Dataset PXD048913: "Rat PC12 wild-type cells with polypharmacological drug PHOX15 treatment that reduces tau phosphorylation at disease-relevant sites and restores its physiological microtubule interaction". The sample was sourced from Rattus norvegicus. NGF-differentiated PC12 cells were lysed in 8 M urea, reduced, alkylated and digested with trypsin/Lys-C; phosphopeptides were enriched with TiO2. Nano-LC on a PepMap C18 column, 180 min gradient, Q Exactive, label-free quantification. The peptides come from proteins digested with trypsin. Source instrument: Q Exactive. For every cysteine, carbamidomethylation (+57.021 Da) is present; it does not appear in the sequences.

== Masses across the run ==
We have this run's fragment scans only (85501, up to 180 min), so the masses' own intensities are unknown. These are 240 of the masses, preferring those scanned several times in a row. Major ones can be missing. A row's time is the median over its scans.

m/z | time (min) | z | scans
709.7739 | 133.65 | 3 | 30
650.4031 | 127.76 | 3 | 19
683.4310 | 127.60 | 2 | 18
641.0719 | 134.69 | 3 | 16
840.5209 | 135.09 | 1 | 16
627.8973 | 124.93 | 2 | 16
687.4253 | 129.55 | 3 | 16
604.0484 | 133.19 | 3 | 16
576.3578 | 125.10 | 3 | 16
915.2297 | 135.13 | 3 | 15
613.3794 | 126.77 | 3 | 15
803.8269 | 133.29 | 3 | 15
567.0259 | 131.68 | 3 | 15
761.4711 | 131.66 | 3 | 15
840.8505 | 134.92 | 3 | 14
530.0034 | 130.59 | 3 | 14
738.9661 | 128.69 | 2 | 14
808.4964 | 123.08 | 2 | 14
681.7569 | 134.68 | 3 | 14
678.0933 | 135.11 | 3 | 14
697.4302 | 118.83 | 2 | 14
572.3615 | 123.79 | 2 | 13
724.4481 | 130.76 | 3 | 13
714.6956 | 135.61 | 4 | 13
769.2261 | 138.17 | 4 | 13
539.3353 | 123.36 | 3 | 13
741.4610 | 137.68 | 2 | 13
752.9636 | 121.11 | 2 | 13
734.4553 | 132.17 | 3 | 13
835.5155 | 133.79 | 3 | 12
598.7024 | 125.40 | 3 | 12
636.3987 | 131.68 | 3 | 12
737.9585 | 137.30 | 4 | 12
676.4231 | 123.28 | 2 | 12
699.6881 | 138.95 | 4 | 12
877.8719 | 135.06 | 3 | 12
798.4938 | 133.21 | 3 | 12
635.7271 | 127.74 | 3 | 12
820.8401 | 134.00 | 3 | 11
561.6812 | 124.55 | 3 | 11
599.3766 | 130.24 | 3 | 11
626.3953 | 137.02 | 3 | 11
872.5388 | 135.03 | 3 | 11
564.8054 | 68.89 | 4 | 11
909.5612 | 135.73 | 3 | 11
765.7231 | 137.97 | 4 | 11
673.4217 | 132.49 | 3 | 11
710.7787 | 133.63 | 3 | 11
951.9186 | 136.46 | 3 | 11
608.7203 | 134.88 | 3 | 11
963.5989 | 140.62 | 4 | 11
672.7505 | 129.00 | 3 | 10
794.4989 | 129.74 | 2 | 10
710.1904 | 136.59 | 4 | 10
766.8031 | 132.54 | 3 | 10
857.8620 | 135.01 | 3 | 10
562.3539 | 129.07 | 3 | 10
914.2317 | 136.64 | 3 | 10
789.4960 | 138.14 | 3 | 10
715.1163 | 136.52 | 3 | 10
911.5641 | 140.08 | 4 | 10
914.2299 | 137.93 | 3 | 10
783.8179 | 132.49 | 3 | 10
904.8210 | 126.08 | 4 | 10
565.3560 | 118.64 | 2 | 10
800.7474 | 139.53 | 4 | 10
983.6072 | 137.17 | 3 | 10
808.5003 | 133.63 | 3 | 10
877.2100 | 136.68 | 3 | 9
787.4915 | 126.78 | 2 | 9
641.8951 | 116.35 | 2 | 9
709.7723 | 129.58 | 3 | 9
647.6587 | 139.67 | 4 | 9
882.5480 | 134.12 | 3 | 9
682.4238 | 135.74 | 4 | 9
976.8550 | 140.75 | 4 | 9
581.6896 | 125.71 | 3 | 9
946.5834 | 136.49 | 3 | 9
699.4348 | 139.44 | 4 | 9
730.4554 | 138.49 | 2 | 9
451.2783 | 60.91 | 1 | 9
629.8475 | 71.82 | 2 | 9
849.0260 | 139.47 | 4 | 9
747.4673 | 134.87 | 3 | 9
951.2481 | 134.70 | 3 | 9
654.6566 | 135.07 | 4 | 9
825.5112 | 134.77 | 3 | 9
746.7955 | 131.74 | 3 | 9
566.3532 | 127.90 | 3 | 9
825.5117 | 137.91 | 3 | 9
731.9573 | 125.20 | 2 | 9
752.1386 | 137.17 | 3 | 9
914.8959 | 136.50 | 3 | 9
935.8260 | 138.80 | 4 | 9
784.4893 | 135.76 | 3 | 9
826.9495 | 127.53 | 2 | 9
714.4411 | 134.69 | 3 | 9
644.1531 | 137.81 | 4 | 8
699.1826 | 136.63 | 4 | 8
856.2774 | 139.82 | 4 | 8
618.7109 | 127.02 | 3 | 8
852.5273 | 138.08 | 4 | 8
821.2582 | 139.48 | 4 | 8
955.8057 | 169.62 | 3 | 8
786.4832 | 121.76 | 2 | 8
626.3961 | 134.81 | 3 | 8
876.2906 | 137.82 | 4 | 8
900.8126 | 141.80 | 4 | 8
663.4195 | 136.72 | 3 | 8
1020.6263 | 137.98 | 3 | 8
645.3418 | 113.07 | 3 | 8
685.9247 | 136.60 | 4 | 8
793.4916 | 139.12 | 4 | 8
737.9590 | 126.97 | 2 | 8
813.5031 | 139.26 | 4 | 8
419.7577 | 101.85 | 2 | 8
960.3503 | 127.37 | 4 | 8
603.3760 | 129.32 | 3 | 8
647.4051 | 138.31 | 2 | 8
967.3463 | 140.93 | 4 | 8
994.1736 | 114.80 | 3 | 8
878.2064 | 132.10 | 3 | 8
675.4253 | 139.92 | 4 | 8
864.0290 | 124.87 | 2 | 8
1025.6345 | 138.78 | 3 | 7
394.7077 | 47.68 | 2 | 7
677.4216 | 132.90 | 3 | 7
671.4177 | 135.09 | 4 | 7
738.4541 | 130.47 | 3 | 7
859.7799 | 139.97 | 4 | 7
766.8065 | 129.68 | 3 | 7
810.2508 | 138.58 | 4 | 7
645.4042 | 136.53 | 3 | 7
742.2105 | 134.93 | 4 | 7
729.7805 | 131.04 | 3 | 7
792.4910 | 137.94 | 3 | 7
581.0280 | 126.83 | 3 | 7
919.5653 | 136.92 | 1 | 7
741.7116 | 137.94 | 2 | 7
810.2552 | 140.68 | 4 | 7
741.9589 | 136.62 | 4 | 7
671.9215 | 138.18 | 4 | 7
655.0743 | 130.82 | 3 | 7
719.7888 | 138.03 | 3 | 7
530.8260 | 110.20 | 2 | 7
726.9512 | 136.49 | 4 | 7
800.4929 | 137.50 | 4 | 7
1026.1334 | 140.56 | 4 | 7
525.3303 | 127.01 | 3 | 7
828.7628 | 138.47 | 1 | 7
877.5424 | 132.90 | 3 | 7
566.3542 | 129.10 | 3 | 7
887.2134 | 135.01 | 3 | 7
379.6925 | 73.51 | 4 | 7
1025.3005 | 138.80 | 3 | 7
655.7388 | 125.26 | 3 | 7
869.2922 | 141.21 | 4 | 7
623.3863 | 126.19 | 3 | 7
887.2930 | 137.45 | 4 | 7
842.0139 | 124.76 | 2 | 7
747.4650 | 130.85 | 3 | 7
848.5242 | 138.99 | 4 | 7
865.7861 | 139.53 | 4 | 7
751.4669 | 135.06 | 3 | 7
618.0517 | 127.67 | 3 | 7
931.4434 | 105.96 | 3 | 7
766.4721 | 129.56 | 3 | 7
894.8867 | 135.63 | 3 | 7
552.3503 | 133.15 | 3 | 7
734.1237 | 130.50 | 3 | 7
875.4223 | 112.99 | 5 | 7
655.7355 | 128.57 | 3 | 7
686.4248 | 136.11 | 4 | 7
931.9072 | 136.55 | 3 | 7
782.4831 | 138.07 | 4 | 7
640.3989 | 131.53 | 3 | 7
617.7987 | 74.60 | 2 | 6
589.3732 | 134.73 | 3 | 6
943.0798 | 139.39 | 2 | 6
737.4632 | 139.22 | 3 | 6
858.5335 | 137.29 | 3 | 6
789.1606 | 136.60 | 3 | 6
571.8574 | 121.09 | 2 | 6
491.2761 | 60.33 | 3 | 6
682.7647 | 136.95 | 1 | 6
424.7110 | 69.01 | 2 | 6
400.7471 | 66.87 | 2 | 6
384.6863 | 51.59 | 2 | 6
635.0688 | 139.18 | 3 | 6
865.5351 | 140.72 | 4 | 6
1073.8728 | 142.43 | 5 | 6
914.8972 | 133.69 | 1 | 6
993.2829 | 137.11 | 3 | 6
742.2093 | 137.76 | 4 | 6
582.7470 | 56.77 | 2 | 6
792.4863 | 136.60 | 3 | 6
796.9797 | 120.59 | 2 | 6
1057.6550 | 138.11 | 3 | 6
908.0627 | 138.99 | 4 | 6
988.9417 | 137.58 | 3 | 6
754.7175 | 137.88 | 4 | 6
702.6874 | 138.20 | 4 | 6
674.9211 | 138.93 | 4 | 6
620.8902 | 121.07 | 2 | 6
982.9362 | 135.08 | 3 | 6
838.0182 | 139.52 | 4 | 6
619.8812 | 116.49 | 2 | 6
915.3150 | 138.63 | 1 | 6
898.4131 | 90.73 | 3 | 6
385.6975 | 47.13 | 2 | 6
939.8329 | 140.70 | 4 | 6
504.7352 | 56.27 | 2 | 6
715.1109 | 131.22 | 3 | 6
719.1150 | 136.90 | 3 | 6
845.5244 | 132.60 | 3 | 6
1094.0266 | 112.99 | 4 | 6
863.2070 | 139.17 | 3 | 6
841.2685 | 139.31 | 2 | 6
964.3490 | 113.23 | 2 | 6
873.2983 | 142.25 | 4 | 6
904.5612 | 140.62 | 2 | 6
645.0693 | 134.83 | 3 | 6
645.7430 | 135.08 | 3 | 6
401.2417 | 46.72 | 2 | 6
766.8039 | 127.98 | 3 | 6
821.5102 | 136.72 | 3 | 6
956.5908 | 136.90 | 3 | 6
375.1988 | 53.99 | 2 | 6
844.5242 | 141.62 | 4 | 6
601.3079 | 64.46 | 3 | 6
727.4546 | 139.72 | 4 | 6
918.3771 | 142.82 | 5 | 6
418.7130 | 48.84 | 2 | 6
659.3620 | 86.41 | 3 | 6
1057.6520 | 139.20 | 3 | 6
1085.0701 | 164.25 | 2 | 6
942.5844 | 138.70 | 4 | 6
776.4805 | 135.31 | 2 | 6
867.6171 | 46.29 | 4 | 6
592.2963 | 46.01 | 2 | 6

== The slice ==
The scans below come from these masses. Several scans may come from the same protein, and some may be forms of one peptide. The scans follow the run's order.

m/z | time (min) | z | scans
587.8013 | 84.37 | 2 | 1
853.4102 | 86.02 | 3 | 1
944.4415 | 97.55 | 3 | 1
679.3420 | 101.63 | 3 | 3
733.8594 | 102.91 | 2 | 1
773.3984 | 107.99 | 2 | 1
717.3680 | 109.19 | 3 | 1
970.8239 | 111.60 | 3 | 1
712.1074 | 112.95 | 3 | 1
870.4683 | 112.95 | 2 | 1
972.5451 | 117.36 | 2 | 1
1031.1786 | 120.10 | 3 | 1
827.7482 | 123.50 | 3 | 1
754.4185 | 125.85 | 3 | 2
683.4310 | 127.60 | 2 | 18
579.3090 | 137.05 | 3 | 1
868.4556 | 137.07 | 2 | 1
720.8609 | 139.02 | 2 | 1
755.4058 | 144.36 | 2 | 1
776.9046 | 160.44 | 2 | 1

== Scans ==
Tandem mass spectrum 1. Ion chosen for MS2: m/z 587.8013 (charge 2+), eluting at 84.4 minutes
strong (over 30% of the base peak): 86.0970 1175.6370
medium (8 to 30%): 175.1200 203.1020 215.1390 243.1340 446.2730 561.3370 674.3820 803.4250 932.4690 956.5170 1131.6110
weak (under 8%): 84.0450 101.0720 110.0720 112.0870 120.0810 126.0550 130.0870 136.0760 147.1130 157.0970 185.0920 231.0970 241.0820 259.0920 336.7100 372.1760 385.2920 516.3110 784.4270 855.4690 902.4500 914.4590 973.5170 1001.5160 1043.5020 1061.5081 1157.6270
ID: LEEEIDSLAR
Est. probability: 0.99
Ions assigned: immonium E-H2O = 84.05; immonium L/I = 86.10; immonium R-NH3 = 112.09; y1+ = 175.12; a2+ = 215.14; int EE-CO = 231.10; int EE-H2O = 241.08; b2+ = 243.13; int EE = 259.09; b3+ = 372.18; y4+ = 446.27; y6+ = 674.38; y7+ = 803.43; y8-H2O+ = 914.46; y8+ = 932.47; y9-H2O+ = 1043.50; y9+ = 1061.51

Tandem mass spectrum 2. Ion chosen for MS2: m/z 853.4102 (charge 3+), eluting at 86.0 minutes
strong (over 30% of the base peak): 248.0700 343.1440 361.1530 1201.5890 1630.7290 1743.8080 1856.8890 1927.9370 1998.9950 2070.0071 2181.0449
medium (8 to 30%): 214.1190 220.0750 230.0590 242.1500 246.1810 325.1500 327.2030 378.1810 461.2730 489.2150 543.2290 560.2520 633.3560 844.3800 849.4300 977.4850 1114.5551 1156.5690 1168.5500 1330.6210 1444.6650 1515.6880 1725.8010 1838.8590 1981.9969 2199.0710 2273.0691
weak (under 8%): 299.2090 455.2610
ID: CSLQAAAILDANESHQTDTASQVK
Est. probability: 0.99
Ions assigned: int AAA = 214.12; a2+ = 220.08; b2-H2O+ = 230.06; int LQ = 242.15; y2+ = 246.18; b2+ = 248.07; int AAAI = 327.20; b3-H2O+ = 343.14; b3+ = 361.15; y4+ = 461.27; b4+ = 489.22; b5-NH3+ = 543.23; b5+ = 560.25; y6+ = 633.36; y8+ = 849.43; y9+ = 977.49; b11+ = 1114.56; y11+ = 1201.59; y12+ = 1330.62; b14+ = 1444.67; y14+ = 1515.69; y15+ = 1630.73; y16-H2O+ = 1725.80; y16+ = 1743.81; y17+ = 1856.89; y18+ = 1927.94; y19+ = 1999.00; y20+ = 2070.01; y21-NH3+ = 2181.04

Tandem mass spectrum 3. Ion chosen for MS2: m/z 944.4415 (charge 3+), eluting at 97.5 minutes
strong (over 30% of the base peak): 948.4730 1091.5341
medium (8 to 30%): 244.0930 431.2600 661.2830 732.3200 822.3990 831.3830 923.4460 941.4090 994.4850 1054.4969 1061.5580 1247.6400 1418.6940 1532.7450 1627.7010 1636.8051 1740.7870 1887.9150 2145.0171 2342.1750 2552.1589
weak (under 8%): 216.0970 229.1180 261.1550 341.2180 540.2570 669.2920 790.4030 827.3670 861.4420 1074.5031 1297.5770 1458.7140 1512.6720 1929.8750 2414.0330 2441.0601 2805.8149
ID: IDSNQEPYAHAASENIPATFEDAVNK
Est. probability: 0.90
Ions assigned: int EN-CO = 216.10; b2+ = 229.12; int EN = 244.09; y2+ = 261.16; y4+ = 431.26; int PYAHA = 540.26; int PATFED = 661.28; y7+ = 822.40; y8+ = 923.45; y9+ = 994.49; y10-NH3+ = 1074.50; y10+ = 1091.53; b12+ = 1297.58; b15+ = 1627.70; b16+ = 1740.79; y20+ = 2145.02

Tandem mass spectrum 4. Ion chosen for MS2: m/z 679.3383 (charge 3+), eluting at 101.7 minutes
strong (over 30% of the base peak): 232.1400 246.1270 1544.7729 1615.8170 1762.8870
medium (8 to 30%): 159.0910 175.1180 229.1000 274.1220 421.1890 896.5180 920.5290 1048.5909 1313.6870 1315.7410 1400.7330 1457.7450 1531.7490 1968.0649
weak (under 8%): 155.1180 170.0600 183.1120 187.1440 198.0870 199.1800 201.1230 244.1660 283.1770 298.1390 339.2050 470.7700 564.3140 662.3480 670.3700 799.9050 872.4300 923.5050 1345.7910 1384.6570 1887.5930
ID: CLFASGSPFEPVRLQDGR
Est. probability: 0.99
Ions assigned: y1+ = 175.12; y2+ = 232.14; a2+ = 246.13; b2+ = 274.12; b3+ = 421.19; y8++ = 470.77; y15-NH3++ = 799.91; y8-NH3+ = 923.51; y11+ = 1313.69; y12+ = 1400.73; y13+ = 1457.75; y14+ = 1544.77; y15+ = 1615.82; y16+ = 1762.89

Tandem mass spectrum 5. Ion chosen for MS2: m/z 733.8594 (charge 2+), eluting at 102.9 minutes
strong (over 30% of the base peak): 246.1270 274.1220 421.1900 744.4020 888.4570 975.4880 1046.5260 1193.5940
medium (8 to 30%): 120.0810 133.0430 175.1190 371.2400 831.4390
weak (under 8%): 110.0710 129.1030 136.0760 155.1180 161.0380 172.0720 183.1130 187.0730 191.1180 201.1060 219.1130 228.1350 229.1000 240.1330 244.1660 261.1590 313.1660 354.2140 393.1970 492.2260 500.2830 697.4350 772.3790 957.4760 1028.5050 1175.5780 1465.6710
Compared with scan 4, this peptide measures about 569.29 Da lighter. Shared peaks include scan 4's b2+, b3+ and y1+. Moved by the same mass: scan 4's y11+ to 744.40 (y6+ here), y12+ to 831.44 (y7+ here), y13+ to 888.46 (y8+ here), y14+ to 975.49 (y9+ here), y15+ to 1046.53 (y10+ here).
ID: CLFASGSPFEPVR
Est. probability: 0.99
Ions assigned: immonium F = 120.08; a1+ = 133.04; y1+ = 175.12; int FA-CO = 191.12; int FA = 219.11; a2+ = 246.13; int LF = 261.16; b2+ = 274.12; y3-NH3+ = 354.21; y3+ = 371.24; a3+ = 393.20; b3+ = 421.19; b4+ = 492.23; y4+ = 500.28; y6+ = 744.40; y7+ = 831.44; y8+ = 888.46; y9-H2O+ = 957.48; y9+ = 975.49; y10+ = 1046.53; y11-H2O+ = 1175.58; y11+ = 1193.59

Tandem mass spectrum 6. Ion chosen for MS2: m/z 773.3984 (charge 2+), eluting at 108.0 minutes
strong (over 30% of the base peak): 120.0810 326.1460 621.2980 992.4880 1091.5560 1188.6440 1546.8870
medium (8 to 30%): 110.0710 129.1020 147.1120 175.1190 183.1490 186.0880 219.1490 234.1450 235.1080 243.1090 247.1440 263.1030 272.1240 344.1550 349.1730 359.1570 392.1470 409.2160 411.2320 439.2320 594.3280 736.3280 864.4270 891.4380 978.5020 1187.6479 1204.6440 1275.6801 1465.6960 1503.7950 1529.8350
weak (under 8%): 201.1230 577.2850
ID: [+43.0058]-DISPLLKDPDSFR
Est. probability: 0.65
Ions assigned: immonium F = 120.08; y1+ = 175.12; b2+ = 272.12; b3+ = 359.16; y3+ = 409.22; y10++ = 594.33; y5+ = 621.30; y6+ = 736.33; y7+ = 864.43; y10+ = 1187.65

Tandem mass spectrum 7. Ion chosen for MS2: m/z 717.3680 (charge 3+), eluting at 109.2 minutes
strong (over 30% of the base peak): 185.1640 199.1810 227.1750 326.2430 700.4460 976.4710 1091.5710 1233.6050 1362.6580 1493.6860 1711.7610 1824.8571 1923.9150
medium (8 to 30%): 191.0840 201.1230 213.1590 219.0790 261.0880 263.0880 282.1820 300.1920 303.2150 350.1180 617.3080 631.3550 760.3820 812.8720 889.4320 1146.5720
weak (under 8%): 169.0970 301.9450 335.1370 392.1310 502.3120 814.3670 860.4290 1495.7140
ID: LIVISMMESGLSEEEAQRK
Est. probability: 0.99
Ions assigned: int IV-CO = 185.16; int SM-CO = 191.08; a2+ = 199.18; int IS = 201.12; int IV = 213.16; int SM = 219.08; b2+ = 227.18; int ME = 261.09; int MM = 263.09; int VIS-H2O = 282.18; int VIS = 300.19; y2+ = 303.22; b3+ = 326.24; int SMM = 350.12; int MME = 392.13; y4+ = 502.31; y11++ = 617.31; y5+ = 631.36; y6+ = 760.38; y14++ = 812.87; y7+ = 889.43; y8+ = 976.47; y10+ = 1146.57; y11+ = 1233.61; y12+ = 1362.66; y13+ = 1493.69; y15+ = 1711.76; y16+ = 1824.86; y17+ = 1923.92

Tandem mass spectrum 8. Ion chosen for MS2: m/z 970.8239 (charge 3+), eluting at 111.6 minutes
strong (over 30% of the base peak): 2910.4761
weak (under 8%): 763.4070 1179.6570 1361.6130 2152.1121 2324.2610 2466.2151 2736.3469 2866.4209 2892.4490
ID: VTNLSEDTRETDLQELFRPFGSISR
Est. probability: 0.60
Ions assigned: y7+ = 763.41; y10+ = 1179.66; b12+ = 1361.61; y18+ = 2152.11; b24+ = 2736.35

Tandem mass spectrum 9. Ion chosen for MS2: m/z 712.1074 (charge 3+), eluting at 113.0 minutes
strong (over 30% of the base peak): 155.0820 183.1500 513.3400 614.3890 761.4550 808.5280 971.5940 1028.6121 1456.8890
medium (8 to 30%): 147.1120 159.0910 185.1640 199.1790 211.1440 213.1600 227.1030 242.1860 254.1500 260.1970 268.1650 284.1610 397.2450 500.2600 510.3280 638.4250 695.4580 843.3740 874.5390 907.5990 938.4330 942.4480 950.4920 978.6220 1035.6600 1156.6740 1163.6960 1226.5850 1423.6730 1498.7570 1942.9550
ID: LKPSVIIGVAGAGPLFTPGVIK
Est. probability: 0.99
Ions assigned: y1+ = 147.11; int GP = 155.08; int PL-CO = 183.15; int VI-CO = 185.16; int PL = 211.14; int VI = 213.16; b2+ = 242.19; int PGV = 254.15; y2+ = 260.20; int GPL = 268.17; int PSV = 284.16; int PSVI = 397.25; int PSVII = 510.33; y5+ = 513.34; y6+ = 614.39; b6+ = 638.43; y7+ = 761.46; b8+ = 808.53; y8+ = 874.54; b9+ = 907.60; y9+ = 971.59; y10+ = 1028.61; b11+ = 1035.66; y12+ = 1156.67

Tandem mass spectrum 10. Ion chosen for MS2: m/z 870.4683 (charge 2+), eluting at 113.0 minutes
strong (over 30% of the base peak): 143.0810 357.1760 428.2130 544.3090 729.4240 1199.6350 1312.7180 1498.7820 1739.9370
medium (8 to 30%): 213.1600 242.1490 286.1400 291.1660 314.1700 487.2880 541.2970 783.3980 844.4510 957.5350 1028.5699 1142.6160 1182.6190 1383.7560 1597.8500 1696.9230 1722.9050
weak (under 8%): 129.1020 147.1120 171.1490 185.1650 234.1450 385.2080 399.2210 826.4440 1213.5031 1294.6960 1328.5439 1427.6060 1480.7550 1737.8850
ID: DALQAVREELKPDQK
Est. probability: 0.60
Ions assigned: y1-H2O+ = 129.10; y1+ = 147.11; b4+ = 428.21; y9+ = 1142.62; y11-H2O+ = 1294.70; y11+ = 1312.72; precursor+ = 1739.94

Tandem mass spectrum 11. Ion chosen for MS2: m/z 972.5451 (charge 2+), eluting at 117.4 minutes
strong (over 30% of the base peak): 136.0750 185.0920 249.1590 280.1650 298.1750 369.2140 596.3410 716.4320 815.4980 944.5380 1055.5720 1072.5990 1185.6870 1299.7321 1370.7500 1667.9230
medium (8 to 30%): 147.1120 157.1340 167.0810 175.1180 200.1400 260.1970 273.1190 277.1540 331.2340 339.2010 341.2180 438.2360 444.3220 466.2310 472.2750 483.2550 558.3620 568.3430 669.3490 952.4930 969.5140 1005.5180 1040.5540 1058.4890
ID: LYPSLANIQEVSANIAIK
Est. probability: 0.99
Ions assigned: immonium Y = 136.08; y1+ = 147.11; int PS-H2O = 167.08; int PS = 185.09; a2+ = 249.16; y2+ = 260.20; int SAN = 273.12; b2+ = 277.15; int PSL-H2O = 280.17; int PSL = 298.18; y3+ = 331.23; int PSLA = 369.21; y4+ = 444.32; int PSLAN = 483.26; y5+ = 558.36; int PSLANI = 596.34; y7+ = 716.43; y8+ = 815.50; y9+ = 944.54; y10-NH3+ = 1055.57; y10+ = 1072.60; y11+ = 1185.69; y12+ = 1299.73; y13+ = 1370.75; y16+ = 1667.92

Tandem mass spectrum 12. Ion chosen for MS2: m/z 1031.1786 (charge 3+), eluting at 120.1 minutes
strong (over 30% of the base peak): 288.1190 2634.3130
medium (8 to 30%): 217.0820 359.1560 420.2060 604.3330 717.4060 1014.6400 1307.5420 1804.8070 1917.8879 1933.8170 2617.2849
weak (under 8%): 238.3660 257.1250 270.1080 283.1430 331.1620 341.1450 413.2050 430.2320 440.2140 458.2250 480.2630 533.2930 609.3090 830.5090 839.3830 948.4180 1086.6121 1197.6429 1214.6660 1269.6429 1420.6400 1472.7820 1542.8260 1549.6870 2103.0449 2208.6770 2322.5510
ID: SEAAVPPWVESHDEETIQQQILALSADK
Est. probability: 0.90
Ions assigned: b2+ = 217.08; int QQ = 257.13; b3-H2O+ = 270.11; b3+ = 288.12; a4+ = 331.16; b4-H2O+ = 341.15; b4+ = 359.16; y4+ = 420.21; a5+ = 430.23; b5-H2O+ = 440.21; b5+ = 458.23; int VPPW = 480.26; y5+ = 533.29; y6+ = 604.33; y7+ = 717.41; y8+ = 830.51; y10+ = 1086.61; y11-NH3+ = 1197.64; y11+ = 1214.67; y23-NH3+ = 2617.28; y23+ = 2634.31

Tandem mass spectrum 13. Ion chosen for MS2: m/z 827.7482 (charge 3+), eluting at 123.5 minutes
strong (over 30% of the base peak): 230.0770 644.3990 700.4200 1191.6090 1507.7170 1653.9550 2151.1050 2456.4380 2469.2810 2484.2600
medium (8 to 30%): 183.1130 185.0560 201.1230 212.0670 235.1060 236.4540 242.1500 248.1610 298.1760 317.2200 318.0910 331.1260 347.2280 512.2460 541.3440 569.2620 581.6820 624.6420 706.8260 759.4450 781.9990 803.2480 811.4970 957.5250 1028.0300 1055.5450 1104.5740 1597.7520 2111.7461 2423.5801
ID: DNTPLVERFETFCLDPSLVTK
Est. probability: 0.90
Ions assigned: b2-H2O+ = 212.07; b2+ = 230.08; y2+ = 248.16; int PSL = 298.18; b3+ = 331.13; y3+ = 347.23; y6+ = 644.40; y18+ = 2151.11

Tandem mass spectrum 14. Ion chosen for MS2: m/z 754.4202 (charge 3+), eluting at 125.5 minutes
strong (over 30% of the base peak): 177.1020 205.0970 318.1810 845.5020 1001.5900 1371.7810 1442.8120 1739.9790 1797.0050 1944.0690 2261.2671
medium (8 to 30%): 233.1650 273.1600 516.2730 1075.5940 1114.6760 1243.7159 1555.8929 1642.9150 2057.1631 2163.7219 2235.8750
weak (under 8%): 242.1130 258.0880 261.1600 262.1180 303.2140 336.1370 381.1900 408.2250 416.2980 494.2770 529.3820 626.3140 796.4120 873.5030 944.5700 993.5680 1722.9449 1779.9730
ID: GFLFGPSLAQELGVGCVLIRK
Est. probability: 0.99
Ions assigned: a2+ = 177.10; b2+ = 205.10; int FL-CO = 233.17; int GPS = 242.11; int FL = 261.16; y2+ = 303.21; b3+ = 318.18; int FLF = 408.23; y3+ = 416.30; y4+ = 529.38; int PSLAQE = 626.31; y7+ = 845.50; y8+ = 944.57; y9+ = 1001.59; y10+ = 1114.68; y11+ = 1243.72; y12+ = 1371.78; y13+ = 1442.81; y14+ = 1555.89; y16-NH3+ = 1722.94; y16+ = 1739.98; y17-NH3+ = 1779.97; y17+ = 1797.01; y18+ = 1944.07; y19+ = 2057.16

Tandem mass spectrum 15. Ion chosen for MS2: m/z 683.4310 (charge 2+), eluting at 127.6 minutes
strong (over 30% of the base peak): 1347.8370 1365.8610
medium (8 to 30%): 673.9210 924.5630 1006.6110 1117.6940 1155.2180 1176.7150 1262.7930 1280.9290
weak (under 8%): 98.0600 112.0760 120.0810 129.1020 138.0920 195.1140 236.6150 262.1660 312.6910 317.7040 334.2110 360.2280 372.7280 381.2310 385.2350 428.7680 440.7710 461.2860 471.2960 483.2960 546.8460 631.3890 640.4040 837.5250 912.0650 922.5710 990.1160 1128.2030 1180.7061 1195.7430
ID: unknown

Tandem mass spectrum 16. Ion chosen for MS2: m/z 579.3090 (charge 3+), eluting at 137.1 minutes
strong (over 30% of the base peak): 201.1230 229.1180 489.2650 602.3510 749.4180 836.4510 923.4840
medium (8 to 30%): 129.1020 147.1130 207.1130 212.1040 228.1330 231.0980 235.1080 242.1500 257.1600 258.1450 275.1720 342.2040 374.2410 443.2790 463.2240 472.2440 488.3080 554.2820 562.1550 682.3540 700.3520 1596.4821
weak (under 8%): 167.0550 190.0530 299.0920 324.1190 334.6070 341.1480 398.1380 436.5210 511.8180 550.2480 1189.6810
ID: DLLQTELSSFLDVQK
Est. probability: 0.99
Ions assigned: y1-H2O+ = 129.10; y1+ = 147.11; a2+ = 201.12; int SF-CO = 207.11; int VQ = 228.13; b2+ = 229.12; int TE = 231.10; int SF = 235.11; int LQ = 242.15; y2-H2O+ = 257.16; y2-NH3+ = 258.15; y2+ = 275.17; b3+ = 342.20; y3+ = 374.24; y4-NH3+ = 472.24; y4+ = 489.27; b5-NH3+ = 554.28; y5+ = 602.35; b6+ = 700.35; y6+ = 749.42; y7+ = 836.45; y8+ = 923.48

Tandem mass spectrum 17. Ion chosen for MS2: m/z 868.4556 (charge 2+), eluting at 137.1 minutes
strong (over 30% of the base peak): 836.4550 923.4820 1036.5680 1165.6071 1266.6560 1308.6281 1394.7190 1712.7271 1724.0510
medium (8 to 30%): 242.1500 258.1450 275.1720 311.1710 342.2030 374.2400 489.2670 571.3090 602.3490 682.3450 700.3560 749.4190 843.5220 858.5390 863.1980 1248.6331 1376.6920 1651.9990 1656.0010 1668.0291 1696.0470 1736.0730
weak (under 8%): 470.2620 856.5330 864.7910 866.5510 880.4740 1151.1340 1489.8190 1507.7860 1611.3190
Same neutral mass as scan 16, in a different charge state and at about the same time. Recurring here: that scan's b6+, y2+, y3+, y4+, y5+, y6+, y7+ and y8+.
ID: DLLQTELSSFLDVQK
Est. probability: 0.99
Ions assigned: int LQ = 242.15; y2-NH3+ = 258.15; y2+ = 275.17; b3+ = 342.20; y3+ = 374.24; b4+ = 470.26; y4+ = 489.27; b5+ = 571.31; y5+ = 602.35; b6-H2O+ = 682.35; b6+ = 700.36; y6+ = 749.42; y7+ = 836.46; y8+ = 923.48; y9+ = 1036.57; y10+ = 1165.61; y11+ = 1266.66; y12-H2O+ = 1376.69; y12+ = 1394.72; y13+ = 1507.79

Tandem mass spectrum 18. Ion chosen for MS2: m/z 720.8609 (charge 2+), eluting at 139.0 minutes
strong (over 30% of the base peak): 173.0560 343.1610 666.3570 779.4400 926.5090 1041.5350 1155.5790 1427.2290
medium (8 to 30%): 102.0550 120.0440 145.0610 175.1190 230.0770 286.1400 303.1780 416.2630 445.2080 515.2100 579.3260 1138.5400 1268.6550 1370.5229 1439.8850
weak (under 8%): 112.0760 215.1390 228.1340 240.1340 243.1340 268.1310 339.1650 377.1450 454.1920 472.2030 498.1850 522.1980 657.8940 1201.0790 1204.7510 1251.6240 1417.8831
ID: TPSGGVFFESSVAR
Est. probability: 0.85
Other candidates: TPSGGVFEFSSVAR, probability 0.05
Two adjacent residues could be the other way round.
Ions assigned (best match): immonium E = 102.06; y1+ = 175.12; b3-H2O+ = 268.13; b3+ = 286.14; b4+ = 343.16; y9+ = 1041.54; y11+ = 1155.58

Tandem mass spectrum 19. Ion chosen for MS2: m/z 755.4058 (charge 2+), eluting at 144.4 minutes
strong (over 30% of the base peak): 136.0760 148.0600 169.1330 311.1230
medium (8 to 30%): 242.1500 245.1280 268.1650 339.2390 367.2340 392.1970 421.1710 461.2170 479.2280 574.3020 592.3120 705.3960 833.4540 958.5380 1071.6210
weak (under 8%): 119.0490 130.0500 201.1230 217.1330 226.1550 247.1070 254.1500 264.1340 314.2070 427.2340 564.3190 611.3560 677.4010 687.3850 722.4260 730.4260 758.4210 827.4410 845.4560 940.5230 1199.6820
ID: LGPVPFFSLLQYE
Est. probability: 0.99
Ions assigned: y1-H2O+ = 130.05; immonium Y = 136.08; y1+ = 148.06; int SL = 201.12; int PF-CO = 217.13; int LQ = 242.15; int PF = 245.13; int GPV = 254.15; b3+ = 268.17; y2+ = 311.12; int SLL = 314.21; a4+ = 339.24; b4+ = 367.23; int PFF = 392.20; y3-H2O+ = 421.17; int PFFS = 479.23; int PFFSL = 592.31; b6+ = 611.36; int PFFSLL = 705.40; a7+ = 730.43; b7+ = 758.42; b8-H2O+ = 827.44; b8+ = 845.46; b9-H2O+ = 940.52; b9+ = 958.54; b10+ = 1071.62; b11+ = 1199.68

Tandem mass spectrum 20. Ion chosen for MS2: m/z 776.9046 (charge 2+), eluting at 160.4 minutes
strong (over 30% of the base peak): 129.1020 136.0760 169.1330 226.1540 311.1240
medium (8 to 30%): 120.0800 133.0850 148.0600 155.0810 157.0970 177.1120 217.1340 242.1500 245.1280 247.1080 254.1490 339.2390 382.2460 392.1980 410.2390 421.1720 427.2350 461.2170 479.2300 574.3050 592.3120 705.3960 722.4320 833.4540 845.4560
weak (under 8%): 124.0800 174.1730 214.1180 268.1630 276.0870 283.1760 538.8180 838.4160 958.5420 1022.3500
ID: [+43.0058]-LGPVPFFSLLQYE
Est. probability: 0.40
Ions assigned: immonium F = 120.08; a1+ = 129.10; immonium Y = 136.08; y1+ = 148.06; int GP = 155.08; b1+ = 157.10; b2+ = 214.12; int PF-CO = 217.13; int LQ = 242.15; int PF = 245.13; int GPV = 254.15; a3+ = 283.18; y2+ = 311.12; a4+ = 382.25; int PFF = 392.20; b4+ = 410.24; y3-H2O+ = 421.17; int PFFS = 479.23; int PFFSL = 592.31; int PFFSLL = 705.40

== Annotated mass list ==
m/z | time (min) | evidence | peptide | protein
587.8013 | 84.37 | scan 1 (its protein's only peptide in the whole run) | LEEEIDSLAR | Npdc1 (rests on one peptide)
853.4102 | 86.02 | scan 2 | CSLQAAAILDANESHQTDTASQVK | Srp68
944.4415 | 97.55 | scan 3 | IDSNQEPYAHAASENIPATFEDAVNK | Me2
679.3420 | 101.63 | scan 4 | CLFASGSPFEPVRLQDGR | Me2
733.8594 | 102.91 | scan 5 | CLFASGSPFEPVR | Me2
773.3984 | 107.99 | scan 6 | [+43.0058]-DISPLLKDPDSFR (uncertain) | Aprt, if the peptide is right
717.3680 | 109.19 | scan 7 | LIVISMMESGLSEEEAQRK | Me2
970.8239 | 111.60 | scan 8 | VTNLSEDTRETDLQELFRPFGSISR (uncertain) | Eif3g, if the peptide is right
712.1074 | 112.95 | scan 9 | LKPSVIIGVAGAGPLFTPGVIK | Me2
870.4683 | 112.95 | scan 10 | DALQAVREELKPDQK (uncertain) | Srp68, if the peptide is right
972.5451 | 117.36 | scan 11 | LYPSLANIQEVSANIAIK | Me2
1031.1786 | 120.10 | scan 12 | SEAAVPPWVESHDEETIQQQILALSADK | Syap1
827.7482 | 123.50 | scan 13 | DNTPLVERFETFCLDPSLVTK | Srp68
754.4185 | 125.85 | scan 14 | GFLFGPSLAQELGVGCVLIRK | Aprt
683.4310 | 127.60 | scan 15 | unknown | -
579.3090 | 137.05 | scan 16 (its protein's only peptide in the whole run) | DLLQTELSSFLDVQK | S100a1 (rests on one peptide)
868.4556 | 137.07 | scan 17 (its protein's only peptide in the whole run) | DLLQTELSSFLDVQK | S100a1 (rests on one peptide)
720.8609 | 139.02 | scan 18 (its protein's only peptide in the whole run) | TPSGGVFFESSVAR | Susd4 (rests on one peptide)
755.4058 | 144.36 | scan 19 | LGPVPFFSLLQYE | Aprt
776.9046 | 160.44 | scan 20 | [+43.0058]-LGPVPFFSLLQYE (only a guess) | Aprt, if the peptide is right

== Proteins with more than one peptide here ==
- Scans 2 and 13: 2 peptides of Signal recognition particle subunit SRP68 (Srp68, A0A8I6G2B2). These scans cover residues 592-636 of its 693 residues. Scan 10 may belong here too.
- Scans 3, 4, 5, 7, 9 and 11: 6 peptides of Malic enzyme (Me2, A0A0G2K502). These scans cover residues 336-354, 372-419, 455-472 and 526-543 of its 598 residues.
- Scans 14 and 19: 2 peptides of Adenine phosphoribosyltransferase (Aprt, P36972). These scans cover residues 68-88 and 168-180 of its 180 residues. Scans 6 and 20 may belong here too.